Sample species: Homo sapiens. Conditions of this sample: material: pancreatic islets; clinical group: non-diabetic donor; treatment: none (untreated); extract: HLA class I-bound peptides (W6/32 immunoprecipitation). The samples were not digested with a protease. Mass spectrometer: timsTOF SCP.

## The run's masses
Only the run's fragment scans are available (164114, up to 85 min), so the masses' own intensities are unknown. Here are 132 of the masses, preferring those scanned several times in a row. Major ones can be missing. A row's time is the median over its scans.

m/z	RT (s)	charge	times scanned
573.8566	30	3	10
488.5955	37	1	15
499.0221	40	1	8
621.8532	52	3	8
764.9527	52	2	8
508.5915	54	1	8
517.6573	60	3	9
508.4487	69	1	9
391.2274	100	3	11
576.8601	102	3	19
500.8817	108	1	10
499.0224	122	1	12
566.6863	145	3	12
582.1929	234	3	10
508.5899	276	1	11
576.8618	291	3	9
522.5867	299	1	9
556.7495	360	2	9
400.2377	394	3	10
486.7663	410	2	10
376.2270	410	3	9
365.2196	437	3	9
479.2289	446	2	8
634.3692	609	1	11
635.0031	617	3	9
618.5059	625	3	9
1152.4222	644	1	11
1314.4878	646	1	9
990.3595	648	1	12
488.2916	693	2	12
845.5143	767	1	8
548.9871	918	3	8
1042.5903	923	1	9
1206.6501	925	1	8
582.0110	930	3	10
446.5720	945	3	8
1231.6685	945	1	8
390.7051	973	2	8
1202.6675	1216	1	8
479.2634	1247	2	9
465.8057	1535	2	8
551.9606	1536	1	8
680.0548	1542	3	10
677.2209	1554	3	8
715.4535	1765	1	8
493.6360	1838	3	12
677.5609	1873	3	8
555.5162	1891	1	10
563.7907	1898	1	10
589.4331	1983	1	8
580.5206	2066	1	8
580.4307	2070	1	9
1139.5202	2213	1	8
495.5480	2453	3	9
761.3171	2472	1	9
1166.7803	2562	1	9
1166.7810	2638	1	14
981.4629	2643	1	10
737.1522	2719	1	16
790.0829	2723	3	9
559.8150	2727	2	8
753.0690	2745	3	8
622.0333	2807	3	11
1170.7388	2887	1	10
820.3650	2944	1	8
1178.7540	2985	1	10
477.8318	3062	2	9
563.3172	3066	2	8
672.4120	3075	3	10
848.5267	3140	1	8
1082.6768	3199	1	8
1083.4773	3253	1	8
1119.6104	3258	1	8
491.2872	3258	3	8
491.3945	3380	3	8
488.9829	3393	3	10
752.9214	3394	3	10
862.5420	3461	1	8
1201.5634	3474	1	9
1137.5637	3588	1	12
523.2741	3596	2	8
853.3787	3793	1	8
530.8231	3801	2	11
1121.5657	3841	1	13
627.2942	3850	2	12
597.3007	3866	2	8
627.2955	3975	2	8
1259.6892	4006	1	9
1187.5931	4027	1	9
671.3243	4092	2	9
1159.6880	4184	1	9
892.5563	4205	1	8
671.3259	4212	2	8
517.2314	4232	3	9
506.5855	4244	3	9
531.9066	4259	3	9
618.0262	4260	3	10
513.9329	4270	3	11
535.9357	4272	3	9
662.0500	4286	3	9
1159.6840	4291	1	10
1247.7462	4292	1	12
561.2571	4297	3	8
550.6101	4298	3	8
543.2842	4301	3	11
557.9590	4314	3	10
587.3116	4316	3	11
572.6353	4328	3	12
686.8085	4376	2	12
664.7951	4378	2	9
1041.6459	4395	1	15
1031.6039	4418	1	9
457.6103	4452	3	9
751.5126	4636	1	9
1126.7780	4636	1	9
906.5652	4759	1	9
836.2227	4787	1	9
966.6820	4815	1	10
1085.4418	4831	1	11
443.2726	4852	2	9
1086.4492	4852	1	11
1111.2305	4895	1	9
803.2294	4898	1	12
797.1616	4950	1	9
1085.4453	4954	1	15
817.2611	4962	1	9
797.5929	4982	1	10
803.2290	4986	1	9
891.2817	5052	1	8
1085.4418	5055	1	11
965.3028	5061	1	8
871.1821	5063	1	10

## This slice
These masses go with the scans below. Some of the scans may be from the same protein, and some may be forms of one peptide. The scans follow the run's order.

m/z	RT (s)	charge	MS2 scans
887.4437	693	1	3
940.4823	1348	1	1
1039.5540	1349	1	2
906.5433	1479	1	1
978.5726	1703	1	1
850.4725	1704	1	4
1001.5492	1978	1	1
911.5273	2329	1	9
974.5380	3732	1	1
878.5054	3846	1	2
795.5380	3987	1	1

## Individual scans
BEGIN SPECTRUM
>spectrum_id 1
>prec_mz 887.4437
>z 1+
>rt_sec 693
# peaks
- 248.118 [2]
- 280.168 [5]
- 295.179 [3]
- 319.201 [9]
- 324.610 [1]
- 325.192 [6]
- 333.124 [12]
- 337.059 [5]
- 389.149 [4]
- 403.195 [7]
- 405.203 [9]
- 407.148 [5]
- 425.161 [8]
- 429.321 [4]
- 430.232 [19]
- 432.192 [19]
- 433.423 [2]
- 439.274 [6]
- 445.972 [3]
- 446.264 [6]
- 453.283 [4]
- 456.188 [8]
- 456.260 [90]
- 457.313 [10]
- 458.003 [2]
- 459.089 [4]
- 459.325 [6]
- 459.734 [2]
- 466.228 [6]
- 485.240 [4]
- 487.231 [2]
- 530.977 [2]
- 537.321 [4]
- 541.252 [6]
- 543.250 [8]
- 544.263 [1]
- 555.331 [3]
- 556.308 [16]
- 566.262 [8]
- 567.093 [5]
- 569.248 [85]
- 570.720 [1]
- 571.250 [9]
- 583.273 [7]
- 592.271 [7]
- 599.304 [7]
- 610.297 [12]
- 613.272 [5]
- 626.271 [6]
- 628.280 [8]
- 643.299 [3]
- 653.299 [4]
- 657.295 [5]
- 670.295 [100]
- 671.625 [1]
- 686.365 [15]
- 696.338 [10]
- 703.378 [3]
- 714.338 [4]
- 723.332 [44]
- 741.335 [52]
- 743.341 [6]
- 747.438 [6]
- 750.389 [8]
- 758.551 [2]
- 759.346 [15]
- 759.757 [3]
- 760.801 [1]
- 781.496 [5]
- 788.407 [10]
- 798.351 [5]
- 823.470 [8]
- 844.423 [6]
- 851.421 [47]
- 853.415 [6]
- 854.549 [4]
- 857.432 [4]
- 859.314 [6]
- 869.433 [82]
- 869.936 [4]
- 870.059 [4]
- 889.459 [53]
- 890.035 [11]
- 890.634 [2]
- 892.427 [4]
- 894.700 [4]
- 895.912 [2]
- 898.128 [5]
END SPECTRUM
Leading candidate: SNMVHTAK - 0.99
Peak labels: 319.201 -> y3 | 333.124 -> b3 | 432.192 -> b4 | 456.260 -> y4 | 537.321 -> y5-18 | 541.252 -> a5 | 555.331 -> y5 | 569.248 -> b5 | 670.295 -> b6 | 686.365 -> y6 | 723.332 -> b7-18 | 741.335 -> b7 | 869.433 -> parent-18

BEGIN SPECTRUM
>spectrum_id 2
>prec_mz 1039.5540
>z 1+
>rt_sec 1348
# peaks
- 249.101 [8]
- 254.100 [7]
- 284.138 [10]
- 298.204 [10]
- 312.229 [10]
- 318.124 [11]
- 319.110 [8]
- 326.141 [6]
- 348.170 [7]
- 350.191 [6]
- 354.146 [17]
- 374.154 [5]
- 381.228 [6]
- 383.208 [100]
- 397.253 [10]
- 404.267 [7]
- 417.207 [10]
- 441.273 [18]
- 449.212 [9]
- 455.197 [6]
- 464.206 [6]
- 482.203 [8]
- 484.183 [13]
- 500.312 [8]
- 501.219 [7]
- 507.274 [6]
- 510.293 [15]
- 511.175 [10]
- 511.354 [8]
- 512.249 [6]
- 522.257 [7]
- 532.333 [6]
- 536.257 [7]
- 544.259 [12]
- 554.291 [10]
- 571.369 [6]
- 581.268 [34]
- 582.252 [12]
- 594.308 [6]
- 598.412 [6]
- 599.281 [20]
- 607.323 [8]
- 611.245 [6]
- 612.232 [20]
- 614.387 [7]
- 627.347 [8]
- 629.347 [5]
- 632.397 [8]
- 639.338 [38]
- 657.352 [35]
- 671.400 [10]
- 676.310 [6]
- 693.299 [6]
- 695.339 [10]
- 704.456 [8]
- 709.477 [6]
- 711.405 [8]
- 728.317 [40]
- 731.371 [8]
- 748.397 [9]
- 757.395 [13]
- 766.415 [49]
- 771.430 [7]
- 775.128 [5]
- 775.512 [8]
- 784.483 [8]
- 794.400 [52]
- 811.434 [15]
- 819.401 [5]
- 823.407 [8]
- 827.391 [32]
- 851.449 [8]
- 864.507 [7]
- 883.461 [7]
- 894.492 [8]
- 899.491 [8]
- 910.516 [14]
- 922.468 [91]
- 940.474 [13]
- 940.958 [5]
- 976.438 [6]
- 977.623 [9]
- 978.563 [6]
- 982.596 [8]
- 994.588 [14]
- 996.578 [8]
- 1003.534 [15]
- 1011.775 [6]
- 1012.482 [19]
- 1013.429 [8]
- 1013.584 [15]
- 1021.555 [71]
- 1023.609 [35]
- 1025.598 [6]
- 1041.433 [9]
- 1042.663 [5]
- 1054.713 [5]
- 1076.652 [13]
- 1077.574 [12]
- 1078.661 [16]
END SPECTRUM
Leading candidate: VLVESEHQV - 0.99
Peak labels: 312.229 -> b3 | 354.146 -> SEH internal | 383.208 -> y3 | 441.273 -> b4 | 482.203 -> SEHQ internal | 510.293 -> b5-18 | 512.249 -> y4 | 581.268 -> y5-18 | 582.252 -> y5-17 | 599.281 -> y5 | 629.347 -> a6 | 639.338 -> b6-18 | 657.352 -> b6 | 728.317 -> y6 | 766.415 -> a7 | 794.400 -> b7 | 827.391 -> y7 | 922.468 -> b8 | 940.474 -> y8

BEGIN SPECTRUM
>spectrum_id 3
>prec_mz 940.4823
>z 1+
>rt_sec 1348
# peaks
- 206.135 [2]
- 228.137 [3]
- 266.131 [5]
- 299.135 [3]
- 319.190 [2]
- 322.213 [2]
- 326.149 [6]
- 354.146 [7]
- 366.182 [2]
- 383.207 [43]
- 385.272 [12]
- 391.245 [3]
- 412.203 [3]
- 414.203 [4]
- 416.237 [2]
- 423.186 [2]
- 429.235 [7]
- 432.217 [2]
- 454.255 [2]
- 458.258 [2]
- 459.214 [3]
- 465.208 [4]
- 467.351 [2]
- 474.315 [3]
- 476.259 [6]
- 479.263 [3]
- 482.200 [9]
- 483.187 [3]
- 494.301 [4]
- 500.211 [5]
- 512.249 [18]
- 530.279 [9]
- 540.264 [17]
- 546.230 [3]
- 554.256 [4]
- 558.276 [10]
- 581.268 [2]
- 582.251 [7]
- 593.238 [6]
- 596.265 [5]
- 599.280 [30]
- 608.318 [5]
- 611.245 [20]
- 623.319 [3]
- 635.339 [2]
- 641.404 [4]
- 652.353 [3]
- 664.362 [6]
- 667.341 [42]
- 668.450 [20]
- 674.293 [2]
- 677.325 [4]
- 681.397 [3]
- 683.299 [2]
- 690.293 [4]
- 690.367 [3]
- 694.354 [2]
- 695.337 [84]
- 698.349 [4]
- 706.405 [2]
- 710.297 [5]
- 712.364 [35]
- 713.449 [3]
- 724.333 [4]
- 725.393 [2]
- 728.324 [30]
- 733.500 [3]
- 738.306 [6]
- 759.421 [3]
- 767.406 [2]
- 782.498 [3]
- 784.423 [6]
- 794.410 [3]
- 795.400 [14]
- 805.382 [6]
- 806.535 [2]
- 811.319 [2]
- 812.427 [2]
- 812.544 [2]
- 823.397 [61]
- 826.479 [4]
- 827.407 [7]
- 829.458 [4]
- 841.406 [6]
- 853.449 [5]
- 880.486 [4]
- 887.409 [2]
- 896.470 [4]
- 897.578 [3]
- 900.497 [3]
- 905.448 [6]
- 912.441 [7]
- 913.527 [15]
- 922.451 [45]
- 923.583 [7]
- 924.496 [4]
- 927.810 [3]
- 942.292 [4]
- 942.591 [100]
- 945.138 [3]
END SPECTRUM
Relative to scan 2, the neutral mass is about 99.07 Da lighter. Recurring here: scan 2's y3, y4, y5 and y6. Shifted by that mass: that scan's b6 to 558.276 (b5 here), b7 to 695.337 (b6 here), b8 to 823.397 (b7 here).
Leading candidate: LVESEHQV - 0.99
Peak labels: 228.137 -> y2-18 | 354.146 -> SEH internal | 383.207 -> y3 | 429.235 -> b4 | 482.200 -> SEHQ internal | 483.187 -> ESEH internal | 512.249 -> y4 | 530.279 -> a5 | 540.264 -> b5-18 | 558.276 -> b5 | 581.268 -> y5-18 | 582.251 -> y5-17 | 599.280 -> y5 | 667.341 -> a6 | 677.325 -> b6-18 | 695.337 -> b6 | 728.324 -> y6 | 795.400 -> a7 | 805.382 -> b7-18 | 823.397 -> b7

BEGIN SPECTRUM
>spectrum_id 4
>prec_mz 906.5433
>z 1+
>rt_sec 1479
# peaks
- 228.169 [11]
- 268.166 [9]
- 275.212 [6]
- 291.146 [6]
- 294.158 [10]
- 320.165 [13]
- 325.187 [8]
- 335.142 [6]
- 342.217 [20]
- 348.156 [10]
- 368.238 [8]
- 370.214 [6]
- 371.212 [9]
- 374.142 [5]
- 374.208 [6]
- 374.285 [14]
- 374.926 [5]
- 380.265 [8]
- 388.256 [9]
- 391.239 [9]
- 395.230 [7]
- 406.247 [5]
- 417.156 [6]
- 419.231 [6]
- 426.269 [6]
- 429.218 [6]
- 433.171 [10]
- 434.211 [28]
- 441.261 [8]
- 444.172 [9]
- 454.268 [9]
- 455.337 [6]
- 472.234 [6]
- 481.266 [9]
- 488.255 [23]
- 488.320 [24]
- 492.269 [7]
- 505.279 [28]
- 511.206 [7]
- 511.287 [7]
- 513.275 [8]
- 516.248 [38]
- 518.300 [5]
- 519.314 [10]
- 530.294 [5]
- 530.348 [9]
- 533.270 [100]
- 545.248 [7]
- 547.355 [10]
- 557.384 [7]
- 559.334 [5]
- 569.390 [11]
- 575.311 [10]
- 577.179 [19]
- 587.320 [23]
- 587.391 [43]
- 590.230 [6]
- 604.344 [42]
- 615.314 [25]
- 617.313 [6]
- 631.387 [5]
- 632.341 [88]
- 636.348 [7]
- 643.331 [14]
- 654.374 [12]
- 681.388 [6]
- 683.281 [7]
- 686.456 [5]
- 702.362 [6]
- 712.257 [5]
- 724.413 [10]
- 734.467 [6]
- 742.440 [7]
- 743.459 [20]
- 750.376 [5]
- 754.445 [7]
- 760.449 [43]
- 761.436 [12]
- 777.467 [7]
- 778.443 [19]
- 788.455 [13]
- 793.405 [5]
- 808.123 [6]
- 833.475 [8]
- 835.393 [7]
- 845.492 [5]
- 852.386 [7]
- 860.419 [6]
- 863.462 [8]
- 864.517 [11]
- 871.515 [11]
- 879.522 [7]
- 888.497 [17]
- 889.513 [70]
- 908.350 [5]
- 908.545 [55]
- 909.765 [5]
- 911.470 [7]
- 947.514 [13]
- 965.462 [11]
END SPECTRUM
Leading candidate: YGVVNVKK - 0.99
Peak labels: 275.212 -> y2 | 320.165 -> b3 | 342.217 -> NVK internal | 370.214 -> GVVN internal | 374.285 -> y3 | 391.239 -> a4 | 419.231 -> b4 | 488.320 -> y4 | 505.279 -> a5 | 516.248 -> b5-17 | 533.270 -> b5 | 587.391 -> y5 | 604.344 -> a6 | 615.314 -> b6-17 | 632.341 -> b6 | 686.456 -> y6 | 742.440 -> b7-18 | 743.459 -> y7 | 760.449 -> b7 | 888.497 -> parent-18 | 889.513 -> parent-17

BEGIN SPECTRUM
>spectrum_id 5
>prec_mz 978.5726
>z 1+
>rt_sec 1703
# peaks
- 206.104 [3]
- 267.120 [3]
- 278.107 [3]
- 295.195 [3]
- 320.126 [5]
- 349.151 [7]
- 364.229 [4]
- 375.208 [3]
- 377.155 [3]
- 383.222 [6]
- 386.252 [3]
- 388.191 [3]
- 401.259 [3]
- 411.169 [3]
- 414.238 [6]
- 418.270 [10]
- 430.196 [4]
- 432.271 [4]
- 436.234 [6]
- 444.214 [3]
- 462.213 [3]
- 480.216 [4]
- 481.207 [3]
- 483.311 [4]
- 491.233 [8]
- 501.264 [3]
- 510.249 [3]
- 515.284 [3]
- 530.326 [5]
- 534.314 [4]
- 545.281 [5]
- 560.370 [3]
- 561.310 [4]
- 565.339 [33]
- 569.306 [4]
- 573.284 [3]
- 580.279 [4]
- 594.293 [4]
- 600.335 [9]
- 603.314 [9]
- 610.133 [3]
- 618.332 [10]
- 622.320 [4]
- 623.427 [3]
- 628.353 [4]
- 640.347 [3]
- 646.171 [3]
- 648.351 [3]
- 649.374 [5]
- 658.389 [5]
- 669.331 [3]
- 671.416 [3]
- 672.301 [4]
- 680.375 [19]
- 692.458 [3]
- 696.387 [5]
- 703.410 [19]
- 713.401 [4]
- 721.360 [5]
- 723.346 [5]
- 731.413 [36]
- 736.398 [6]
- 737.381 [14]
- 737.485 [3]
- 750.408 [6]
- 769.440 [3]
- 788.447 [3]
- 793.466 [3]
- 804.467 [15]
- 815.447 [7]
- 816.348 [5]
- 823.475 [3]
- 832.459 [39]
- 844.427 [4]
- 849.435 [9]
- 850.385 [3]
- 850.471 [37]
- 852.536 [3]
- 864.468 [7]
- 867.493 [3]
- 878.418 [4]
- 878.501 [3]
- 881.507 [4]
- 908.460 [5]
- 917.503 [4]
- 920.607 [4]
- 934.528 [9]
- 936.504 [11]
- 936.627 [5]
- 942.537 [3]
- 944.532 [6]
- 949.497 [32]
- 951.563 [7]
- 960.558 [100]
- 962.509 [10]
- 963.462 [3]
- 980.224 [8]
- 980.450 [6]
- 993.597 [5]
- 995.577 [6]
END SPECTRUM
Leading candidate: KIGDFGLTK - 0.99
Peak labels: 320.126 -> GDF internal | 377.155 -> GDFG internal | 414.238 -> b4 | 418.270 -> y4 | 561.310 -> b5 | 565.339 -> y5 | 618.332 -> b6 | 680.375 -> y6 | 703.410 -> a7 | 713.401 -> b7-18 | 731.413 -> b7 | 737.381 -> y7 | 804.467 -> a8 | 815.447 -> b8-17 | 832.459 -> b8 | 850.471 -> y8 | 960.558 -> parent-18

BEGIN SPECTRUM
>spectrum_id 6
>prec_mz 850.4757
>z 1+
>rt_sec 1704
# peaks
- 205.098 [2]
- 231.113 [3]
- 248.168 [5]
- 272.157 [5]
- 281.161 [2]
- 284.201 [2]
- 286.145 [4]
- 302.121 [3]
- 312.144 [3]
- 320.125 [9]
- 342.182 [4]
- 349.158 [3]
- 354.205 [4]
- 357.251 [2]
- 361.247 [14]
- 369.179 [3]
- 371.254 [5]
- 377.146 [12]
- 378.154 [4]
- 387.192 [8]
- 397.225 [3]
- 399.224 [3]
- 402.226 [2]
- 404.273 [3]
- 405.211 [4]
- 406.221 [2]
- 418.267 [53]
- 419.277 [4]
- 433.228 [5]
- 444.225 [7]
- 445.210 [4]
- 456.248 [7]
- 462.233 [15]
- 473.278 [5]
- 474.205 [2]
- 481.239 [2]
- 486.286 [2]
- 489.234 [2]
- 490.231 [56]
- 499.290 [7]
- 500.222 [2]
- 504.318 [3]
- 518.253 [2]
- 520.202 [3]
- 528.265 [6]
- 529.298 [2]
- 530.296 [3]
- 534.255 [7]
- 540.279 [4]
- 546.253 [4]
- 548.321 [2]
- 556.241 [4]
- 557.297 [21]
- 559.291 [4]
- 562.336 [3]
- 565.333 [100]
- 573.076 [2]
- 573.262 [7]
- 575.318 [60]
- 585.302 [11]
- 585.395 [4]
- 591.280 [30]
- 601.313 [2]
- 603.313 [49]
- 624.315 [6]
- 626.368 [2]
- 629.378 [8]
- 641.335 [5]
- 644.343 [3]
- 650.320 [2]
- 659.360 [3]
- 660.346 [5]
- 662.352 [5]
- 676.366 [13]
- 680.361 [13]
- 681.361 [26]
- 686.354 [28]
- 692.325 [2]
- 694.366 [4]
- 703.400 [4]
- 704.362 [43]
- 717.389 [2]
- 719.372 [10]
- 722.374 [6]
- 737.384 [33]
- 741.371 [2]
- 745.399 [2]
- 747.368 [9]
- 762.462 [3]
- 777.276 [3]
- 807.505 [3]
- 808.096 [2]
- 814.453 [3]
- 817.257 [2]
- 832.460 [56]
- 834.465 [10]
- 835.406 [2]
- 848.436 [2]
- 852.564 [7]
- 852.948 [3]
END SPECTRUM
Against scan 5, the neutral mass is about 128.10 Da lighter. Shared peaks include that scan's y4, y5, y6 and y7. Moved by the same mass: that scan's b4 to 286.145 (b3 here), b6 to 490.231 (b5 here), b7 to 603.313 (b6 here), b8 to 704.362 (b7 here).
Leading candidate: IGDFGLTK - 0.99
Peak labels: 205.098 -> FG internal | 272.157 -> GLT internal | 286.145 -> b3 | 320.125 -> GDF internal | 361.247 -> y3 | 377.146 -> GDFG internal | 378.154 -> GDFG internal isotope | 418.267 -> y4 | 419.277 -> y4 isotope | 462.233 -> a5 | 490.231 -> b5 | 565.333 -> y5 | 575.318 -> a6 | 585.302 -> b6-18 | 603.313 -> b6 | 662.352 -> y6-18 | 676.366 -> a7 | 680.361 -> y6 | 686.354 -> b7-18 | 704.362 -> b7 | 719.372 -> y7-18 | 737.384 -> y7 | 832.460 -> parent-18

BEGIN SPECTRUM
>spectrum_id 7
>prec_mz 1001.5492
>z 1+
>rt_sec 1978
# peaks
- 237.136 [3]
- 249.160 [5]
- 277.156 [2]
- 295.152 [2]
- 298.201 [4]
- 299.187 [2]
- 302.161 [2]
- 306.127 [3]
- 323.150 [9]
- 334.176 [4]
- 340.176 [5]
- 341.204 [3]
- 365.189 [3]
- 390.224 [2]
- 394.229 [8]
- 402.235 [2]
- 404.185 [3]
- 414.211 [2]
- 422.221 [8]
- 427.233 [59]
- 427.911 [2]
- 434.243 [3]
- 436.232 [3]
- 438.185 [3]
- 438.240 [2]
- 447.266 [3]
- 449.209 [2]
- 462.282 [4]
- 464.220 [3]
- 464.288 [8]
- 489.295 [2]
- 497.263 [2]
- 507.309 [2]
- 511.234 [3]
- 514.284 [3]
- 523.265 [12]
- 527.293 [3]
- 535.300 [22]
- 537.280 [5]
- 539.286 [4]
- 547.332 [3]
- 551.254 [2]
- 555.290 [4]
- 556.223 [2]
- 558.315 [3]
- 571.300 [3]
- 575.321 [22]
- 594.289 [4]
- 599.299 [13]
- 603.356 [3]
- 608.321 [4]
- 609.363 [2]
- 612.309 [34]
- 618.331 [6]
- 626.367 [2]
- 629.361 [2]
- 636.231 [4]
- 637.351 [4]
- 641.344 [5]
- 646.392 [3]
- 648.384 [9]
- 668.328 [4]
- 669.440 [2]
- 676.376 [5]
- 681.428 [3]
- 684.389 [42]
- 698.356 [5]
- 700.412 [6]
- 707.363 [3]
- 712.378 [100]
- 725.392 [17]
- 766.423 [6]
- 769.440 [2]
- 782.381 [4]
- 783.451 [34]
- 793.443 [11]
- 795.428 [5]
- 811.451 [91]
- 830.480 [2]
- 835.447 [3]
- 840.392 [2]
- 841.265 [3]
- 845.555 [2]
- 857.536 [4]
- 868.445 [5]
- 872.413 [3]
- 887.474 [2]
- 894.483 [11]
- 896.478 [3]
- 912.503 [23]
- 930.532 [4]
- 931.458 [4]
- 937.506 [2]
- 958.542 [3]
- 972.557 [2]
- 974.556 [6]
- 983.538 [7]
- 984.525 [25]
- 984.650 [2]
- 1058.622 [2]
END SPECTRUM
Leading candidate: YLIGQHVTA - 0.99
Peak labels: 237.136 -> HV internal | 249.160 -> a2 | 277.156 -> b2 | 323.150 -> GQH internal | 365.189 -> QHV internal | 422.221 -> GQHV internal | 427.233 -> y4 | 436.232 -> IGQH internal | 447.266 -> b4 | 537.280 -> y5-18 | 547.332 -> a5 | 555.290 -> y5 | 575.321 -> b5 | 594.289 -> y6-18 | 612.309 -> y6 | 684.389 -> a6 | 712.378 -> b6 | 725.392 -> y7 | 783.451 -> a7 | 793.443 -> b7-18 | 811.451 -> b7 | 894.483 -> b8-18 | 912.503 -> b8 | 983.538 -> parent-18 | 984.525 -> parent-17

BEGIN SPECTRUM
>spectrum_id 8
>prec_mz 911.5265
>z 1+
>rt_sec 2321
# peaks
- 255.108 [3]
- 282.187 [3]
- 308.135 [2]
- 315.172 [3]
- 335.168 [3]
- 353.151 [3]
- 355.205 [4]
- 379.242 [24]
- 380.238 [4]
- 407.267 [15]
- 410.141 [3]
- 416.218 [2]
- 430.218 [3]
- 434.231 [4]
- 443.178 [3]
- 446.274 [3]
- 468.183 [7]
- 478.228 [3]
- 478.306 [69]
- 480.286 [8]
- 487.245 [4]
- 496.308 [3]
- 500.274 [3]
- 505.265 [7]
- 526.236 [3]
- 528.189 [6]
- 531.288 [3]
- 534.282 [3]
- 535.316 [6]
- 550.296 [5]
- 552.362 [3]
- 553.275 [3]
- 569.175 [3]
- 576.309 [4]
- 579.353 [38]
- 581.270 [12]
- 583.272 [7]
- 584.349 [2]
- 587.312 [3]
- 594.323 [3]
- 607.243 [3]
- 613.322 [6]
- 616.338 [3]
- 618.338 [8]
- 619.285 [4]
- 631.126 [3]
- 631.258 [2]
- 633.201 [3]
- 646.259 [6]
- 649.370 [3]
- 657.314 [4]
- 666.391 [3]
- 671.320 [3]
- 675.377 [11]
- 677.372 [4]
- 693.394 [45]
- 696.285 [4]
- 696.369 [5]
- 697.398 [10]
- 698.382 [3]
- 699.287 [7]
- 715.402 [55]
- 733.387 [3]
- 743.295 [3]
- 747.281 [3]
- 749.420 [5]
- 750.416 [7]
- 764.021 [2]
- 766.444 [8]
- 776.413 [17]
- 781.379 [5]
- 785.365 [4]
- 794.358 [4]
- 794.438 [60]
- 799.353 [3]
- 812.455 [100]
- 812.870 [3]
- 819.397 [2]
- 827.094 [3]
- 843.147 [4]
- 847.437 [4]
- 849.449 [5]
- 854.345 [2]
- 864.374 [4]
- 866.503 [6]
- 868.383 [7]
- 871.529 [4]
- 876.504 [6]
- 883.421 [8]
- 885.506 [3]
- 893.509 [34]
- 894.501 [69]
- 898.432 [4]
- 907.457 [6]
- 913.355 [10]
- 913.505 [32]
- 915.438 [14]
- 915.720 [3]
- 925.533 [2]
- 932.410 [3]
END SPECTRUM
Leading candidate: VPPLATNTV - 0.99
Peak labels: 282.187 -> PLA internal | 315.172 -> y3-18 | 379.242 -> PPLA internal | 407.267 -> b4 | 416.218 -> y4-18 | 434.231 -> y4 | 478.306 -> b5 | 480.286 -> PPLAT internal | 505.265 -> y5 | 579.353 -> b6 | 594.323 -> PPLATN internal | 675.377 -> b7-18 | 693.394 -> b7 | 697.398 -> y7-18 | 698.382 -> y7-17 | 715.402 -> y7 | 766.444 -> a8 | 794.438 -> b8 | 812.455 -> y8 | 893.509 -> parent-18 | 894.501 -> parent-17

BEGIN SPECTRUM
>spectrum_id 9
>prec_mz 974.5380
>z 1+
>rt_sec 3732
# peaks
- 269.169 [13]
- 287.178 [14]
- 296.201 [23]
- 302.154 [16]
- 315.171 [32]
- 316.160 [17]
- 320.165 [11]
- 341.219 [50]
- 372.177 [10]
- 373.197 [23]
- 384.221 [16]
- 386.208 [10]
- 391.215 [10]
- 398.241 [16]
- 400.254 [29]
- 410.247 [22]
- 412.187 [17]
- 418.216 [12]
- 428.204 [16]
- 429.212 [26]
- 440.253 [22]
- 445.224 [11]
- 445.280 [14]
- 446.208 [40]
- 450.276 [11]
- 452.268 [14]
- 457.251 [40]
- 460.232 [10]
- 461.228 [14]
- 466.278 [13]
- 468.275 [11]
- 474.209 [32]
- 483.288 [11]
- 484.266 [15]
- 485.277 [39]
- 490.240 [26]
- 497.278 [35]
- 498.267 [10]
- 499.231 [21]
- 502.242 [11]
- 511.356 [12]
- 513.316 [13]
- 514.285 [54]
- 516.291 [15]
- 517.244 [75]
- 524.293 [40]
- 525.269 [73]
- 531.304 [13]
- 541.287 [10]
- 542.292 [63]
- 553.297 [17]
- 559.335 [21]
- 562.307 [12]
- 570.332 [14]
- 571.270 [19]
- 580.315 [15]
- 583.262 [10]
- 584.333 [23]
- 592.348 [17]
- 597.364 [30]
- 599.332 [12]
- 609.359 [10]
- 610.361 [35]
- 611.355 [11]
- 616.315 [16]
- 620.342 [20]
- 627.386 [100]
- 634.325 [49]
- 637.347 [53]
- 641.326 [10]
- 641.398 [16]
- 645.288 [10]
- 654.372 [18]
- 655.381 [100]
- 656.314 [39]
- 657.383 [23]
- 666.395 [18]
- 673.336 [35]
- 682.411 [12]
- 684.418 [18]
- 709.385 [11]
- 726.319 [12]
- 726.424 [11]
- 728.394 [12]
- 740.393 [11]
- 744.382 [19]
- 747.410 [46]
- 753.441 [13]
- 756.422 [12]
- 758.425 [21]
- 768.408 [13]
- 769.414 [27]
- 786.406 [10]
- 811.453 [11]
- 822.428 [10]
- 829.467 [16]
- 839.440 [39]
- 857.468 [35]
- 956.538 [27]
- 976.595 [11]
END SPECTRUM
Leading candidate: NLIGSGLMAV - 0.99
Peak labels: 302.154 -> y3-18 | 315.171 -> IGSG internal | 320.165 -> y3 | 341.219 -> b3 | 373.197 -> GLMA internal | 398.241 -> b4 | 485.277 -> b5 | 525.269 -> b6-17 | 542.292 -> b6 | 616.315 -> y7-18 | 627.386 -> a7 | 634.325 -> y7 | 655.381 -> b7 | 747.410 -> y8 | 768.408 -> b8-18 | 829.467 -> a9 | 839.440 -> b9-18 | 857.468 -> b9 | 956.538 -> parent-18

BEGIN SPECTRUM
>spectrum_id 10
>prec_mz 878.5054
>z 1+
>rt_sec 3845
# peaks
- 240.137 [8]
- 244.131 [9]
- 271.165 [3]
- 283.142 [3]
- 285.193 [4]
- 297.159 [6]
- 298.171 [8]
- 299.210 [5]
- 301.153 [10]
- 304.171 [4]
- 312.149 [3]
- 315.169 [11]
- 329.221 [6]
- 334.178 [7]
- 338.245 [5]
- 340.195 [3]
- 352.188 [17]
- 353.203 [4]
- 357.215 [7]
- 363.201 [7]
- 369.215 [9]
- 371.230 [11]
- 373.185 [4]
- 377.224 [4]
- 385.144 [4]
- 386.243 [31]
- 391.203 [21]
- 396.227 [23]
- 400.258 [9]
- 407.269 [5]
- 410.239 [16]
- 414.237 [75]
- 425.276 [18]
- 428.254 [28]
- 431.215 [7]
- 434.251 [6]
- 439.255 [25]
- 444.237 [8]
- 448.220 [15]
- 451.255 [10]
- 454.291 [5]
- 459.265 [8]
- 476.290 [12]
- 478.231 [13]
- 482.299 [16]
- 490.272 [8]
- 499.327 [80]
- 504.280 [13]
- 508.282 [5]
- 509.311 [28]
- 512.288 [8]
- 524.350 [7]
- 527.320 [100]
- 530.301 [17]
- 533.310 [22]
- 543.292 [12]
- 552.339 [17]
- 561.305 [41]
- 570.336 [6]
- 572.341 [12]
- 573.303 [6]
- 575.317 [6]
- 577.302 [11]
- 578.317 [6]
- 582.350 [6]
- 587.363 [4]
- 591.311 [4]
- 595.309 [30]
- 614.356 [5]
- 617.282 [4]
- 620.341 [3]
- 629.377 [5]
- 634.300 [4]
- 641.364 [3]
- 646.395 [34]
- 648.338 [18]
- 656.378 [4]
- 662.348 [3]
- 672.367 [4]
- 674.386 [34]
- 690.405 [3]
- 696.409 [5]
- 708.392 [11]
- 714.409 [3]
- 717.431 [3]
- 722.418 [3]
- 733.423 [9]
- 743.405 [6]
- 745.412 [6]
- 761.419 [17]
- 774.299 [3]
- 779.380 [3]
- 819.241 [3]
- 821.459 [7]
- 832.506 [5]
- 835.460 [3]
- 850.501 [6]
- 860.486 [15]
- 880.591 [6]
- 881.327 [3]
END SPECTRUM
Leading candidate: GIISGVFSV - 0.99
Peak labels: 244.131 -> SGV internal | 304.171 -> GVF internal | 334.178 -> y3-18 | 352.188 -> y3 | 357.215 -> ISGV internal | 371.230 -> b4 | 391.203 -> SGVF internal | 400.258 -> a5 | 410.239 -> b5-18 | 428.254 -> b5 | 451.255 -> y4 | 490.272 -> y5-18 | 499.327 -> a6 | 508.282 -> y5 | 509.311 -> b6-18 | 527.320 -> b6 | 577.302 -> y6-18 | 595.309 -> y6 | 646.395 -> a7 | 656.378 -> b7-18 | 674.386 -> b7 | 708.392 -> y7 | 733.423 -> a8 | 743.405 -> b8-18 | 761.419 -> b8 | 860.486 -> parent-18

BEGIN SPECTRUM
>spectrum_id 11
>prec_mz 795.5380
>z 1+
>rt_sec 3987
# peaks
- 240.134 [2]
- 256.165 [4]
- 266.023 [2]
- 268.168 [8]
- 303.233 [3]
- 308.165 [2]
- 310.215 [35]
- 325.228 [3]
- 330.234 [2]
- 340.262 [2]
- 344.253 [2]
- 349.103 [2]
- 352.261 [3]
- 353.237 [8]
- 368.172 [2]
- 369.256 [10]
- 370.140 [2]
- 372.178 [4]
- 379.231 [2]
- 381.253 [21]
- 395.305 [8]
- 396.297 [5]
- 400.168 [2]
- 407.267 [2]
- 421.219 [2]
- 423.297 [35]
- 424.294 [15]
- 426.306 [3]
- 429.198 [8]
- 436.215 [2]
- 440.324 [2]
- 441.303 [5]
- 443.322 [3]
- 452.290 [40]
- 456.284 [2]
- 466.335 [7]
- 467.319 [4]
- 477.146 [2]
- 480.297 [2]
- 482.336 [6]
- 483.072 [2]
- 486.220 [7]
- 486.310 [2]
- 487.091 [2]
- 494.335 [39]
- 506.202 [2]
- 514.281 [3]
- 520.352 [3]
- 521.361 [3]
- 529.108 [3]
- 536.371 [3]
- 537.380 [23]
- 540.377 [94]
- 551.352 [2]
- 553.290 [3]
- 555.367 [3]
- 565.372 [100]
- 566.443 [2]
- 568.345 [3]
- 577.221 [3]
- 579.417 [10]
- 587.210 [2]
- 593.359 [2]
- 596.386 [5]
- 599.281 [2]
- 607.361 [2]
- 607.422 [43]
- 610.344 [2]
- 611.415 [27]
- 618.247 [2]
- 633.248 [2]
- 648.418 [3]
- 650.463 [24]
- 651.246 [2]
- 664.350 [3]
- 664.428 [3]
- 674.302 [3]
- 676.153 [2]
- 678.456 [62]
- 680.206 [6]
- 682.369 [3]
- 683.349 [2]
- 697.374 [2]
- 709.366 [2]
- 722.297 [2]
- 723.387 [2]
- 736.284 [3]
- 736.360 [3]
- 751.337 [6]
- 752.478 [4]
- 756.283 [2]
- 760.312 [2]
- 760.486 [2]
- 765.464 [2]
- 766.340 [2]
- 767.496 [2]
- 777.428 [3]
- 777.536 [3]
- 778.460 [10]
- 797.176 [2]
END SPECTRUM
Leading candidate: LAAPVLLV - 0.95
Peak labels: 240.134 -> AAP internal | 256.165 -> b3 | 268.168 -> APV internal | 310.215 -> PVL internal | 344.253 -> y3 | 381.253 -> APVL internal | 423.297 -> PVLL internal | 424.294 -> a5 | 443.322 -> y4 | 452.290 -> b5 | 537.380 -> a6 | 540.377 -> y5 | 565.372 -> b6 | 611.415 -> y6 | 650.463 -> a7 | 678.456 -> b7 | 777.536 -> parent-18

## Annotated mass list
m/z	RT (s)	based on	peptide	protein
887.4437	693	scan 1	SNMVHTAK	RAB3GAP1
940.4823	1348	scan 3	LVESEHQV	JAK1
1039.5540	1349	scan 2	VLVESEHQV	JAK1
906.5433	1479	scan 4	YGVVNVKK	FBXO21
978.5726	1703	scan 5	KIGDFGLTK	JAK1 (or a close relative)
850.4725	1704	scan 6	IGDFGLTK	JAK1 (or a close relative)
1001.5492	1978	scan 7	YLIGQHVTA	FBXO21
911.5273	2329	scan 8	VPPLATNTV	SAP130
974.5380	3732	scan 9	NLIGSGLMAV	CNNM4
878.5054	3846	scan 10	GIISGVFSV	APH1A
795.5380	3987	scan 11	LAAPVLLV	CNNM4

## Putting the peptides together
- Scans 2, 3, 5 and 6: 4 peptides of Tyrosine-protein kinase JAK1 (JAK1, P23458). These scans cover residues 1009-1026 of its 1154 residues. 2 of the peptides could also come from a close relative.
- Scans 4 and 7: 2 peptides of F-box only protein 21 (FBXO21, O94952). These scans cover residues 365-373 and 376-383 of its 628 residues.
- Scans 9 and 11: 2 peptides of Metal transporter CNNM4 (CNNM4, Q6P4Q7). These scans cover residues 21-28 and 263-272 of its 775 residues.